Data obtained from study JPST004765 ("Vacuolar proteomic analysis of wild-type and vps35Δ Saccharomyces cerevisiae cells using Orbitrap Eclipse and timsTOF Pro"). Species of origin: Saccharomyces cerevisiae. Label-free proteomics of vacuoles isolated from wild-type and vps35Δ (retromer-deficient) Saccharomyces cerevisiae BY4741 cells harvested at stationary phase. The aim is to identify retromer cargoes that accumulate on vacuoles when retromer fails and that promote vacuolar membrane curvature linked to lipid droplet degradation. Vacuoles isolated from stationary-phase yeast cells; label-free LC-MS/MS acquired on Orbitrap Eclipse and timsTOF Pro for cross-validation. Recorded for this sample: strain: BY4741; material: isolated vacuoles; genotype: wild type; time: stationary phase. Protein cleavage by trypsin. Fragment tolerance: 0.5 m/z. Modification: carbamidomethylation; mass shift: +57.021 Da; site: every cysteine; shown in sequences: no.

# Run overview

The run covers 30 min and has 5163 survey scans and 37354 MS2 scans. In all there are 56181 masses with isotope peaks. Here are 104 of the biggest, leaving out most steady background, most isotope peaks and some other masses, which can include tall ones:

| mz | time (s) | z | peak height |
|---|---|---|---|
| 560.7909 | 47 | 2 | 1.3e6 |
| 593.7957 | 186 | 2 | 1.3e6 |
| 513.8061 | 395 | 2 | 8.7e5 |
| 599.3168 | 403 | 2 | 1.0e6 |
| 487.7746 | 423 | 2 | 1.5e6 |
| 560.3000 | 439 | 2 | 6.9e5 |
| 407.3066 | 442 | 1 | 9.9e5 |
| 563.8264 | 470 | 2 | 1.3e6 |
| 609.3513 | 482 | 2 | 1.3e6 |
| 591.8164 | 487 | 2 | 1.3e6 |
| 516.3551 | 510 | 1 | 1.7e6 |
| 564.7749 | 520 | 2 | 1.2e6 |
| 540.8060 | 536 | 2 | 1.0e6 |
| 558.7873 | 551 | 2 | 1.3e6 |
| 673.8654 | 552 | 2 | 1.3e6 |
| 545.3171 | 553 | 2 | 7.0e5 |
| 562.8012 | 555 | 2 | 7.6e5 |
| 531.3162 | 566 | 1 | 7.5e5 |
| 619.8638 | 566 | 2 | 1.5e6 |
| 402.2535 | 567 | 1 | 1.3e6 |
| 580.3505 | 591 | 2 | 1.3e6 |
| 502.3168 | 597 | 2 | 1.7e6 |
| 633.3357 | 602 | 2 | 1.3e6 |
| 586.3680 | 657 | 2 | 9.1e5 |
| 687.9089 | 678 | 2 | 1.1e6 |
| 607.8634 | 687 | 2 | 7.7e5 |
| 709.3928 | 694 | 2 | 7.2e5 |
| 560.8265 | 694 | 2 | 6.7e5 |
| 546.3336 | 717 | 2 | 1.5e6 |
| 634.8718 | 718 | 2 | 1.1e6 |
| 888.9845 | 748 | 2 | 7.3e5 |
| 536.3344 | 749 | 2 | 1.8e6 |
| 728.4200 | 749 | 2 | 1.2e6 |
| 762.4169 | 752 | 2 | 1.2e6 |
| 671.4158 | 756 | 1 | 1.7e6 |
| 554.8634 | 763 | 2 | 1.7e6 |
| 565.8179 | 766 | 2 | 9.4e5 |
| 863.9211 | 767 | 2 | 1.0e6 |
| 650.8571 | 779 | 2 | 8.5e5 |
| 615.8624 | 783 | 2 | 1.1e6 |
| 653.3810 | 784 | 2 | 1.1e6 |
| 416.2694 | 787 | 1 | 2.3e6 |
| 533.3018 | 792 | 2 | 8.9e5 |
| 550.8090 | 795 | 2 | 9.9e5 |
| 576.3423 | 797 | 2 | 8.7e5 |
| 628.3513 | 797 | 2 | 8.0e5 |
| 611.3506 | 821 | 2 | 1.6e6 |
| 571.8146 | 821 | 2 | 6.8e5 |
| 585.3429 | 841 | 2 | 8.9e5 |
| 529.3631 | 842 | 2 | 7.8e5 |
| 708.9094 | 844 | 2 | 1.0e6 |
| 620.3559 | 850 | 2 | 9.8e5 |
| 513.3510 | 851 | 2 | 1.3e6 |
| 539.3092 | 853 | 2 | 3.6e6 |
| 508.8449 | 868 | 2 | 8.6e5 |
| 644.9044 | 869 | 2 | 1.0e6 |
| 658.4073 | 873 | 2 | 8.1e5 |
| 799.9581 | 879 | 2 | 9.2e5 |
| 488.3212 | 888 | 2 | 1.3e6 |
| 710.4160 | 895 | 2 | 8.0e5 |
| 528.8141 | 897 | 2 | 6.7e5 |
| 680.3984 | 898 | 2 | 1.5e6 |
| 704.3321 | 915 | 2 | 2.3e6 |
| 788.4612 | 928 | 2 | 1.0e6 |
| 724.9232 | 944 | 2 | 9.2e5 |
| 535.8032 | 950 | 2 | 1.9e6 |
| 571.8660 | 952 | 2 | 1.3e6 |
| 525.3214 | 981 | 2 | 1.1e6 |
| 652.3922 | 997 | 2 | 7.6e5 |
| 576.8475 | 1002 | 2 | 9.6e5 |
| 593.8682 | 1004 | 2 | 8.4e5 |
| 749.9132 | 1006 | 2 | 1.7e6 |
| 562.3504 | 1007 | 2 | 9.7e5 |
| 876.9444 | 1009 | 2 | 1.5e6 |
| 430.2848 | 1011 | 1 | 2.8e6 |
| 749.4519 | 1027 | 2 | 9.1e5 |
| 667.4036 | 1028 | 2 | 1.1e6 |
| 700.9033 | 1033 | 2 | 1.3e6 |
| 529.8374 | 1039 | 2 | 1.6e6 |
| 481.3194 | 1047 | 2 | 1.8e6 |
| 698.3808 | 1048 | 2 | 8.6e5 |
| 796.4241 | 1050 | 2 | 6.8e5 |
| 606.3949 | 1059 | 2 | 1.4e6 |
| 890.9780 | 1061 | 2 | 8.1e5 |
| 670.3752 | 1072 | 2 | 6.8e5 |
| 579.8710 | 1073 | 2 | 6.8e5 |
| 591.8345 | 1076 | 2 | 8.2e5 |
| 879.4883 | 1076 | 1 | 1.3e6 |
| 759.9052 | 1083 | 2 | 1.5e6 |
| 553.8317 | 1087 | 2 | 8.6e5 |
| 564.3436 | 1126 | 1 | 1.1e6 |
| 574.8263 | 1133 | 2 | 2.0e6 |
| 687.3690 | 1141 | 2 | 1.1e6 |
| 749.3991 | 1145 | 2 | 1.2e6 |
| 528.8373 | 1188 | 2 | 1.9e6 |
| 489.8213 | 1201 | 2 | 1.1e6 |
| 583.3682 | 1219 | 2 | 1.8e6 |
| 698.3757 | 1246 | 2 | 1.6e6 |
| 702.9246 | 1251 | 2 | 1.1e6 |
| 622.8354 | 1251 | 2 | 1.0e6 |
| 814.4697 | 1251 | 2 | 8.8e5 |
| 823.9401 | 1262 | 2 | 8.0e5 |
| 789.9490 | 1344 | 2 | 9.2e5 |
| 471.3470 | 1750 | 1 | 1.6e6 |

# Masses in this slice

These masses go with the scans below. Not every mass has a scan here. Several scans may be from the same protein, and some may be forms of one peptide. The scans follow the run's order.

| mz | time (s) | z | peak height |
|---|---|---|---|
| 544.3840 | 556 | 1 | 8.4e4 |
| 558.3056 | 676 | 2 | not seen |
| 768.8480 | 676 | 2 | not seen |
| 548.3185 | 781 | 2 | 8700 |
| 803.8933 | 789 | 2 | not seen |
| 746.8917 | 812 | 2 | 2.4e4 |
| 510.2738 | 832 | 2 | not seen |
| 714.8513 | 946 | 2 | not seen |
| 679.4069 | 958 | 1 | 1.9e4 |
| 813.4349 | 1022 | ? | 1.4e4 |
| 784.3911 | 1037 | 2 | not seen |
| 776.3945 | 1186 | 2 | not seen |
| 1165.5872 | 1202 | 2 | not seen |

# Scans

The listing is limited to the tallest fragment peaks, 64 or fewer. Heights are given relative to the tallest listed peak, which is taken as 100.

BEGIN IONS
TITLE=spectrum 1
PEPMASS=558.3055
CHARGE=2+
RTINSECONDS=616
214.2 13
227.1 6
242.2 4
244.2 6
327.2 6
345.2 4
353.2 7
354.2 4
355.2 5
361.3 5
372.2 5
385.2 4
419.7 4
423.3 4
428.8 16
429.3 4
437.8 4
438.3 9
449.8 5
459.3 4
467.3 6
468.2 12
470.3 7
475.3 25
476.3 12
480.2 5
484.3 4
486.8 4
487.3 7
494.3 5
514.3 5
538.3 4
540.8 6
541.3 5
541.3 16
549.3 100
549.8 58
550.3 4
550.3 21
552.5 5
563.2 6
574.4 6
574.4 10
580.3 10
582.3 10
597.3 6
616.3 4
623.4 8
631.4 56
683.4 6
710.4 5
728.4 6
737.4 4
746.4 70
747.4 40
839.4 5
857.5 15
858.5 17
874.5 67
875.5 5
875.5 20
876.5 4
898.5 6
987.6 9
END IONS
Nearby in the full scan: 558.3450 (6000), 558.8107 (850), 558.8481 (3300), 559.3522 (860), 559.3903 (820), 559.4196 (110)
Identified fragments: 361.3 is y3 | 475.3 is y4 | 574.4 is y5 | 631.4 is y6 | 746.4 is y7 | 874.5 is y8 | 437.8 is y8²⁺ | 987.6 is y9 | 494.3 is y9²⁺ | 728.4 is y7-H2O | 857.5 is y8-NH3 | 428.8 is y8-H2O²⁺ | 353.2 is b3-NH3 | 467.3 is b4-H2O | 468.2 is b4-NH3 | 623.4 is b6-H2O | 737.4 is b7-H2O | 839.4 is b8-NH3 | 214.2 is a2 | 514.3 is a5 | 549.3 is prec-H2O²⁺ | 747.4 is y7 iso1 | 875.5 is y8 iso1
ID: QIQDGVNTIK 99%

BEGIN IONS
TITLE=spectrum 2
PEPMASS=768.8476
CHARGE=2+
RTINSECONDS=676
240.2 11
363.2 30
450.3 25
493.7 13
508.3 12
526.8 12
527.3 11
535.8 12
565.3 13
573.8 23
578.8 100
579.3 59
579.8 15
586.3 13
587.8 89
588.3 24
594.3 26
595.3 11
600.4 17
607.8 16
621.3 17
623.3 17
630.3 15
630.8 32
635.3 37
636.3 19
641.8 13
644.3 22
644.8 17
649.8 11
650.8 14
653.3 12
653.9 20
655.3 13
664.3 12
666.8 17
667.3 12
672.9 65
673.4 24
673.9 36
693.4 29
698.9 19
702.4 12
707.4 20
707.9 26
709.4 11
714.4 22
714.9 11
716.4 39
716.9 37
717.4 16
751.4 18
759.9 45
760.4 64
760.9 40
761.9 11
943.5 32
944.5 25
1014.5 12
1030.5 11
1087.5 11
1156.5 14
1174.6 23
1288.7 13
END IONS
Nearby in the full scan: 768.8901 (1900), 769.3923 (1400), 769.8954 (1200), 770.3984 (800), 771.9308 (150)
Identified fragments: 363.2 is y4 | 450.3 is y5 | 594.3 is y7 | 600.4 is b5 | 714.4 is b6 | 943.5 is b8 | 1030.5 is b9 | 1087.5 is b10 | 1174.6 is b11 | 587.8 is b11²⁺ | 644.3 is b12²⁺ | 672.9 is b13²⁺ | 716.4 is b14²⁺ | 1156.5 is b11-H2O | 759.9 is prec-H2O²⁺ | 595.3 is y7 iso1 | 944.5 is b8 iso1
ID: VSLYHNDNSGSIGSS 99%

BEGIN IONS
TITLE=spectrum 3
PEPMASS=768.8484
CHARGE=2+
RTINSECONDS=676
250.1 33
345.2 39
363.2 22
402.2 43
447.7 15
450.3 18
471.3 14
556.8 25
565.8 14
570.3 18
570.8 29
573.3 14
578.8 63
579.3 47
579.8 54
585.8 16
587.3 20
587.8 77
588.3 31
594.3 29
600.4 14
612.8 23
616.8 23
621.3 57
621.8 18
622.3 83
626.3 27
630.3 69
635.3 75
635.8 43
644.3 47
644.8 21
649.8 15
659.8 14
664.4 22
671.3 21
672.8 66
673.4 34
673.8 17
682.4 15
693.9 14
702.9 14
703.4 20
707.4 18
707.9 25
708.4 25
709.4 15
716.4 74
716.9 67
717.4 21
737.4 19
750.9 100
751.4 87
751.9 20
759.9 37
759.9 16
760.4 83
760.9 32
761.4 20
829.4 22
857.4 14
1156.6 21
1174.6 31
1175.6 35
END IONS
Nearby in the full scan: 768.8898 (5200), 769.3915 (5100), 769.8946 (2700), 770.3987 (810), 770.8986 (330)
Same precursor as scan 2 and at about the same time. Recurring here: that scan's b11, b11²⁺, b12²⁺, b13²⁺, b14²⁺, y4, y5 and y7.
Identified fragments: 250.1 is y3 | 363.2 is y4 | 450.3 is y5 | 594.3 is y7 | 708.4 is y8 | 600.4 is b5 | 829.4 is b7 | 1174.6 is b11 | 587.8 is b11²⁺ | 644.3 is b12²⁺ | 672.8 is b13²⁺ | 716.4 is b14²⁺ | 1156.6 is b11-H2O | 759.9 is prec-H2O²⁺ | 709.4 is y8 iso1
ID: VSLYHNDNSGSIGSS 99%

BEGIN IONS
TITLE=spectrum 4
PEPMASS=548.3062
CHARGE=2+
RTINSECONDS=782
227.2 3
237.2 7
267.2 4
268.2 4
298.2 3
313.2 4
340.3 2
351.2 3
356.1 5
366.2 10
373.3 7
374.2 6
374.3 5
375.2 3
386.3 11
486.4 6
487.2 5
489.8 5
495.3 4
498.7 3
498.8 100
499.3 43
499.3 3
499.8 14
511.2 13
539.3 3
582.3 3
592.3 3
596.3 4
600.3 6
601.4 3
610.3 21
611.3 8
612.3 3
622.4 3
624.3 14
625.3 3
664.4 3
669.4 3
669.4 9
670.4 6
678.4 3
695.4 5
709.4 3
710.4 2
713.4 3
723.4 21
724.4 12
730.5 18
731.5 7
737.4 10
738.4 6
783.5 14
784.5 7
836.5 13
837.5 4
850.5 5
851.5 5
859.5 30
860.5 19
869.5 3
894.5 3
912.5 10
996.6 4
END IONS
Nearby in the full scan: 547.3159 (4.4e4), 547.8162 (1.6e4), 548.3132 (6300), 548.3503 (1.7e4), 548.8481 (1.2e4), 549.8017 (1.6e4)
Identified fragments: 373.3 is y3 | 486.4 is y4 | 730.5 is y6 | 859.5 is y7 | 996.6 is y8 | 498.8 is y8²⁺ | 237.2 is b2 | 366.2 is b3 | 495.3 is b4 | 610.3 is b5 | 723.4 is b6 | 836.5 is b7 | 713.4 is y6-NH3 | 592.3 is b5-H2O | 582.3 is a5 | 695.4 is a6 | 611.3 is b5 iso1 | 724.4 is b6 iso1 | 731.5 is y6 iso1 | 837.5 is b7 iso1 | 860.5 is y7 iso1
ID: VHEEDILLK 99%

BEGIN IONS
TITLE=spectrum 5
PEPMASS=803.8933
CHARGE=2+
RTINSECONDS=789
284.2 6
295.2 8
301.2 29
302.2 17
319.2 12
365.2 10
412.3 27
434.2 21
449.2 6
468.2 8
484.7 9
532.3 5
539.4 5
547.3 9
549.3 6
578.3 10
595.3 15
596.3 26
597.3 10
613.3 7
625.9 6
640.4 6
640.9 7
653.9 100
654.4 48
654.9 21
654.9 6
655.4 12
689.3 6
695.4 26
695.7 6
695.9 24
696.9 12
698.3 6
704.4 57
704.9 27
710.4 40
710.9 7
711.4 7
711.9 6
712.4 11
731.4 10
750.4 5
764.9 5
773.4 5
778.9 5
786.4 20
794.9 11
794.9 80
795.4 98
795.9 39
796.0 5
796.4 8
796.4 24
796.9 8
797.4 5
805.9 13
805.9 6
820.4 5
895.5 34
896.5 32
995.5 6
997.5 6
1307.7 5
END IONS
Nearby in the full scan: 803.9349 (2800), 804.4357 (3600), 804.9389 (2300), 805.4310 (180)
Identified fragments: 319.2 is y3 | 434.2 is y4 | 547.3 is y5 | 710.4 is y6 | 895.5 is y8 | 653.9 is y12²⁺ | 704.4 is y13²⁺ | 301.2 is b3 | 613.3 is b6 | 712.4 is b7 | 820.4 is y7-H2O | 284.2 is b3-NH3 | 468.2 is b5-NH3 | 595.3 is b6-H2O | 596.3 is b6-NH3 | 695.4 is b7-NH3 | 794.9 is prec-H2O²⁺ | 597.3 is b6-NH3 iso1
ID: QATPSQVGQYIDSGR 99%

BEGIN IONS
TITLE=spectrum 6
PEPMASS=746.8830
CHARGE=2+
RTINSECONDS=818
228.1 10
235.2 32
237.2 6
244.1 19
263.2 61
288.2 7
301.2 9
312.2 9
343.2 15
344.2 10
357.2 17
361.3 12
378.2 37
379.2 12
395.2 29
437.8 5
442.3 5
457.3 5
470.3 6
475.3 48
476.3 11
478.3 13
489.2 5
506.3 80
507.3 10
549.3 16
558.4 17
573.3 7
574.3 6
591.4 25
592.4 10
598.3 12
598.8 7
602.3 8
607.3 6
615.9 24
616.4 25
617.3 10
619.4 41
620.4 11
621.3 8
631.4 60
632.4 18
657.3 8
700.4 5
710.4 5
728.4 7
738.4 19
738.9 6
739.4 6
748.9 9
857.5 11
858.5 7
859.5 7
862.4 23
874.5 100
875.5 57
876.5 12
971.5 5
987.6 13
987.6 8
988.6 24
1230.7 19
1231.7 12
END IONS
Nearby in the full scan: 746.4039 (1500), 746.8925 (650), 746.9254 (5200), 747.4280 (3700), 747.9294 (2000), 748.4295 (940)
Against scan 1, the neutral mass is about 377.15 Da heavier. Recurring here: that scan's y3, y4, y6, y8, y8²⁺ and y9.
Identified fragments: 361.3 is y3 | 475.3 is y4 | 631.4 is y6 | 874.5 is y8 | 437.8 is y8²⁺ | 987.6 is y9 | 558.4 is y10²⁺ | 1230.7 is y11 | 615.9 is y11²⁺ | 263.2 is b2 | 378.2 is b3 | 506.3 is b4 | 619.4 is b5 | 862.4 is b7 | 343.2 is y3-H2O | 457.3 is y4-H2O | 728.4 is y7-H2O | 857.5 is y8-NH3 | 549.3 is y10-H2O²⁺ | 489.2 is b4-NH3 | 602.3 is b5-NH3 | 235.2 is a2 | 478.3 is a4 | 591.4 is a5 | 379.2 is b3 iso1 | 476.3 is y4 iso1 | 507.3 is b4 iso1 | 620.4 is b5 iso1 | 632.4 is y6 iso1 | 858.5 is y8-NH3 iso1 | 875.5 is y8 iso1 | 1231.7 is y11 iso1
ID: YVDQIQDGVNTIK 99%

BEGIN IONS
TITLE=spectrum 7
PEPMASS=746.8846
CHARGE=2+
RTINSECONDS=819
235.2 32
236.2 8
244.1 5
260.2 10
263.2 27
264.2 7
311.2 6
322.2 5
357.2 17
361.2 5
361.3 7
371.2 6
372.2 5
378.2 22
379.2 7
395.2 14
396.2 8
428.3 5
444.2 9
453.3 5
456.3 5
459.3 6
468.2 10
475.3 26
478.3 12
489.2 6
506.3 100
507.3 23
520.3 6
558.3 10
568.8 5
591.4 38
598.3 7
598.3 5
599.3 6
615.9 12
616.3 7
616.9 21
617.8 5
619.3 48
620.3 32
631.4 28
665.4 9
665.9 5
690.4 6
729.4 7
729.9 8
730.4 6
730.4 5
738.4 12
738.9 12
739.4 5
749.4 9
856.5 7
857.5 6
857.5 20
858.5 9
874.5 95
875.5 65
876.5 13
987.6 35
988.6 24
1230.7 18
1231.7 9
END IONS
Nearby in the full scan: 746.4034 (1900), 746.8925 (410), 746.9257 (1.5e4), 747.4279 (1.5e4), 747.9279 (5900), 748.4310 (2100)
Same precursor as scan 6 and at about the same time. Recurring here: that scan's y3, y4, y6, y8, y9, y10²⁺, y11 and y11²⁺.
Identified fragments: 260.2 is y2 | 361.3 is y3 | 475.3 is y4 | 631.4 is y6 | 874.5 is y8 | 987.6 is y9 | 558.3 is y10²⁺ | 1230.7 is y11 | 615.9 is y11²⁺ | 665.4 is y12²⁺ | 263.2 is b2 | 378.2 is b3 | 506.3 is b4 | 619.3 is b5 | 856.5 is y8-H2O | 857.5 is y8-NH3 | 489.2 is b4-NH3 | 235.2 is a2 | 478.3 is a4 | 591.4 is a5 | 379.2 is b3 iso1 | 507.3 is b4 iso1 | 858.5 is y8-NH3 iso1 | 875.5 is y8 iso1 | 988.6 is y9 iso1 | 1231.7 is y11 iso1
ID: YVDQIQDGVNTIK 99%

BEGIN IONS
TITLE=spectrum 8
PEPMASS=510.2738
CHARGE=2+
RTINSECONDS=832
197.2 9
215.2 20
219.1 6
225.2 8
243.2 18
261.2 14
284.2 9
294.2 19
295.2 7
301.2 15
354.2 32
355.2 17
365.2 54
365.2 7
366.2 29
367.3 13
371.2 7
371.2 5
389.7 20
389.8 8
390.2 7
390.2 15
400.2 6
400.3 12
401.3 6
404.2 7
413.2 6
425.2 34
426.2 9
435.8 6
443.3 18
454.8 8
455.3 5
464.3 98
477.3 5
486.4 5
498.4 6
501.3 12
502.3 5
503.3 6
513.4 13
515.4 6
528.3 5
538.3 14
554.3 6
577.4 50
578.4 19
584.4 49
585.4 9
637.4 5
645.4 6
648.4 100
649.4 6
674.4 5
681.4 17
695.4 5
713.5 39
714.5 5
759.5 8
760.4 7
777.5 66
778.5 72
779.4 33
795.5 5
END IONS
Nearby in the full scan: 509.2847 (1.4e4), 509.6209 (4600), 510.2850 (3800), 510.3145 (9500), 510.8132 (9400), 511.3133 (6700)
Identified fragments: 294.2 is y2 | 365.2 is y3 | 464.3 is y4 | 577.4 is y5 | 648.4 is y6 | 777.5 is y7 | 243.2 is b2 | 443.3 is b4 | 759.5 is y7-H2O | 225.2 is b2-H2O | 354.2 is b3-H2O | 425.2 is b4-H2O | 538.3 is b5-H2O | 637.4 is b6-H2O | 215.2 is a2 | 528.3 is a5 | 501.3 is prec-H2O²⁺ | 426.2 is b4-H2O iso1 | 578.4 is y5 iso1 | 649.4 is y6 iso1
ID: ELEALVAM[+15.9949]K 99%

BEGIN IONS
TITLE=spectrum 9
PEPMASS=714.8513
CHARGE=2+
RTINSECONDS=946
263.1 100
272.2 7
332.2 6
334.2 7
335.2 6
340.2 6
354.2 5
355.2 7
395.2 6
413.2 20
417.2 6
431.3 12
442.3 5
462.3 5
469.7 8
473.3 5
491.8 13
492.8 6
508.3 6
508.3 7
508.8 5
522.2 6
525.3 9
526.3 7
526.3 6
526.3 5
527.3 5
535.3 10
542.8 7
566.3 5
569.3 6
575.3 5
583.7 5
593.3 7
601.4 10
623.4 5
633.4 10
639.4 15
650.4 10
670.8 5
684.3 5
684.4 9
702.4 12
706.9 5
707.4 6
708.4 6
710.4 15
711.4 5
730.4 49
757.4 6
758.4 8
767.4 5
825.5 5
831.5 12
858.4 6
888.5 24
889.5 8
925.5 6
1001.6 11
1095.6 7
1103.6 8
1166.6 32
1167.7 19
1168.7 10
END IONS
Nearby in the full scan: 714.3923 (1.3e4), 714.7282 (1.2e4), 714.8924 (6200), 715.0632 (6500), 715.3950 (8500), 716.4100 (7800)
Identified fragments: 263.1 is y2 | 334.2 is y3 | 395.2 is b4 | 526.3 is b5 | 639.4 is b6 | 710.4 is b7 | 767.4 is b8 | 925.5 is b10 | 491.8 is b11²⁺ | 1095.6 is b12 | 1166.6 is b13 | 508.3 is b5-H2O | 711.4 is b7 iso1 | 1167.7 is b13 iso1
ID: SHLGMIAGGTGIAPM[+15.9949] 99%

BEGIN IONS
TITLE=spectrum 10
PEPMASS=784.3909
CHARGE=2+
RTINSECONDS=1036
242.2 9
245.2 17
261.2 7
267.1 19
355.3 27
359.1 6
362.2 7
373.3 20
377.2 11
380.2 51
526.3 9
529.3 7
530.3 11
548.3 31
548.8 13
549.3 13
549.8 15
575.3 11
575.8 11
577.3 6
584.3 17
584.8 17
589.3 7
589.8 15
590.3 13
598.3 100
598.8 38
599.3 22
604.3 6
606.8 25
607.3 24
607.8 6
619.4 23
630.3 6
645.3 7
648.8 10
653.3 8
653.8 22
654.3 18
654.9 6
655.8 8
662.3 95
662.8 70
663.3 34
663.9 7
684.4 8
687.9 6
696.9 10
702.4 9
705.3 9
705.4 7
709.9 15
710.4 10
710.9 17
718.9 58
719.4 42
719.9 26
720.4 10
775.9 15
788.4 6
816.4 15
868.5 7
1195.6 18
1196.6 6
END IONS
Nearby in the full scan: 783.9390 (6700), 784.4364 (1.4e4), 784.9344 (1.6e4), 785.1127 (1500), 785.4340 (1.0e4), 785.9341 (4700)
Identified fragments: 245.2 is y2 | 373.3 is y3 | 267.1 is b2 | 380.2 is b3 | 548.3 is b5 | 619.4 is b6 | 548.8 is b10²⁺ | 1195.6 is b11 | 598.3 is b11²⁺ | 662.3 is b12²⁺ | 718.9 is b13²⁺ | 355.3 is y3-H2O | 684.4 is y6-NH3 | 362.2 is b3-H2O | 530.3 is b5-H2O | 702.4 is b7-H2O | 1196.6 is b11 iso1
ID: EHLPAATM[+15.9949]DNVQIL 99%

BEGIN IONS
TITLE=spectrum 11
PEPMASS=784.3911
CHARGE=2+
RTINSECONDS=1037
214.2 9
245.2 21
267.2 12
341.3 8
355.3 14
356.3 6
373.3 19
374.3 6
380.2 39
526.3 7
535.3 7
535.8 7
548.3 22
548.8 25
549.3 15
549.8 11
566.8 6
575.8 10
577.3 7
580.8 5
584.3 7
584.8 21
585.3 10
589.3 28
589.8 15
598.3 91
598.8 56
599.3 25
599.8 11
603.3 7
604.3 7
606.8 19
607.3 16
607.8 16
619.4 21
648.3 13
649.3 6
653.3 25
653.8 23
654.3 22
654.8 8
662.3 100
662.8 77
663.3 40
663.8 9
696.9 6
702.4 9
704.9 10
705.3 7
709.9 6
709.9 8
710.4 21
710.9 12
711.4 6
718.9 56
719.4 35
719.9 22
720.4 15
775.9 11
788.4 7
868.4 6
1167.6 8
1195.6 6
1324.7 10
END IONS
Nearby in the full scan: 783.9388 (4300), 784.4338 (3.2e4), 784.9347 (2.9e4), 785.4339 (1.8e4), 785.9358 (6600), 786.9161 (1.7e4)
The same precursor as scan 10 and at about the same time. Recurring here: that scan's b6, b10²⁺, b11, b11²⁺, b12²⁺, b13²⁺, y2 and y3.
Identified fragments: 245.2 is y2 | 373.3 is y3 | 267.2 is b2 | 380.2 is b3 | 548.3 is b5 | 619.4 is b6 | 548.8 is b10²⁺ | 1195.6 is b11 | 598.3 is b11²⁺ | 662.3 is b12²⁺ | 718.9 is b13²⁺ | 355.3 is y3-H2O | 702.4 is b7-H2O | 1167.6 is a11 | 374.3 is y3 iso1
ID: EHLPAATM[+15.9949]DNVQIL 99%

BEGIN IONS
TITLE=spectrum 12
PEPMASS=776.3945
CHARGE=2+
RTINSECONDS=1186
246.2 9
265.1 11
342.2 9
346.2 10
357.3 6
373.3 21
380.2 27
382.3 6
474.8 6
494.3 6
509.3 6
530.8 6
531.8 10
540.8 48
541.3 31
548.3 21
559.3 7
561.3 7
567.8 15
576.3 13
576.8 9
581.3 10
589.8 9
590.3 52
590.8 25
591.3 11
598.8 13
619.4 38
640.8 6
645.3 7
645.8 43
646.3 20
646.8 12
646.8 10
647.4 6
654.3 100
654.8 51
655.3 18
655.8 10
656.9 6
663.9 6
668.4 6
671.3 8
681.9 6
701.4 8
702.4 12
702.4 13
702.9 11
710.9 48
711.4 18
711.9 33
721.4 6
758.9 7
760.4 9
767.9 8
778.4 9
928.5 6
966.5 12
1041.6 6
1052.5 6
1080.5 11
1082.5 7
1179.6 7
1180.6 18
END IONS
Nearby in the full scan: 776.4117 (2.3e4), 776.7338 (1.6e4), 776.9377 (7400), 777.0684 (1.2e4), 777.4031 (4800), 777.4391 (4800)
Relative to scan 10, this peptide measures about 15.99 Da lighter. Recurring here: that scan's b3, b5, b6 and y3. Moved by the same mass, divided by the ion's charge: that scan's b10²⁺ to 540.8, b11 to 1179.6, b11²⁺ to 590.3, b12²⁺ to 654.3, b13²⁺ to 710.9.
Identified fragments: 373.3 is y3 | 701.4 is y6 | 380.2 is b3 | 548.3 is b5 | 619.4 is b6 | 966.5 is b9 | 1080.5 is b10 | 540.8 is b10²⁺ | 1179.6 is b11 | 590.3 is b11²⁺ | 654.3 is b12²⁺ | 710.9 is b13²⁺ | 702.4 is b7-H2O | 1052.5 is a10
ID: EHLPAATMDNVQIL 99%

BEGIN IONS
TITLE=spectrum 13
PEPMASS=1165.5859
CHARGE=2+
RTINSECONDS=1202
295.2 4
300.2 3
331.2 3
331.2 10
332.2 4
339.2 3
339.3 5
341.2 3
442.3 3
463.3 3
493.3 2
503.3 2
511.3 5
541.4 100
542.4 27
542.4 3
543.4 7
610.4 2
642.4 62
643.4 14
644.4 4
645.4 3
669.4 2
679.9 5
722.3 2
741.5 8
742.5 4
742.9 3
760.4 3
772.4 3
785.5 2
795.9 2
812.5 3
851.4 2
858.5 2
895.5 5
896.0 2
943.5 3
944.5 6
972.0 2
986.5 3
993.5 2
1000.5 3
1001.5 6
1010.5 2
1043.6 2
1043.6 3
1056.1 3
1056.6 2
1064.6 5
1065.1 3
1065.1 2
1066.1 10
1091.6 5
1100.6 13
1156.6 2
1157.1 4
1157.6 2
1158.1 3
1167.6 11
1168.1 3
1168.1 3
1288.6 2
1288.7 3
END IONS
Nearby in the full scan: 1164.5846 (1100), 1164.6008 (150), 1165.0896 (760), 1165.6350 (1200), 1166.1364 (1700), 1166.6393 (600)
Identified fragments: 331.2 is y3 | 541.4 is y5 | 642.4 is y6 | 741.5 is y7 | 812.5 is y8 | 986.5 is y10 | 1043.6 is y11 | 300.2 is b3 | 463.3 is b4 | 943.5 is b8 | 542.4 is y5 iso1 | 643.4 is y6 iso1 | 742.5 is y7 iso1
ID: VSLYHNDNSGSIGSSAVTPIQAL 99%

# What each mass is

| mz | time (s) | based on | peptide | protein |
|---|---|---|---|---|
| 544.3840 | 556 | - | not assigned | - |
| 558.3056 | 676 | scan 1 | QIQDGVNTIK | SCW4 |
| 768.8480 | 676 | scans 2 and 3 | VSLYHNDNSGSIGSS | YET1 |
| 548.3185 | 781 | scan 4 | VHEEDILLK | CBR1 |
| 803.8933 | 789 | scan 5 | QATPSQVGQYIDSGR | SCW4 |
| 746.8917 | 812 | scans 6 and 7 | YVDQIQDGVNTIK | SCW4 |
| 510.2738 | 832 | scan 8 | ELEALVAM[+15.9949]K | CBR1 |
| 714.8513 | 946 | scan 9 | SHLGMIAGGTGIAPM[+15.9949] | CBR1 |
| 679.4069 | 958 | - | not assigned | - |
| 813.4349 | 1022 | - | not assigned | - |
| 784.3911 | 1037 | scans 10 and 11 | EHLPAATM[+15.9949]DNVQIL | CBR1 |
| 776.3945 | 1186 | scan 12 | EHLPAATMDNVQIL | CBR1 |
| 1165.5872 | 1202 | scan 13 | VSLYHNDNSGSIGSSAVTPIQAL | YET1 |

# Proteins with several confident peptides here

- Scans 1, 5, 6 and 7: 3 peptides of Probable family 17 glucosidase SCW4 (SCW4, P53334). These scans cover residues 195-207 and 233-247 of its 386 residues.
- Scans 2, 3 and 13: 2 peptides of Endoplasmic reticulum transmembrane protein 1 (YET1, P35723). These scans cover residues 73-95 of its 206 residues.
- Scans 4, 8, 9, 10, 11 and 12: 4 peptides of NADH-cytochrome b5 reductase 1 (CBR1, P38626). These scans cover residues 147-161, 185-193, 195-203 and 235-248 of its 284 residues.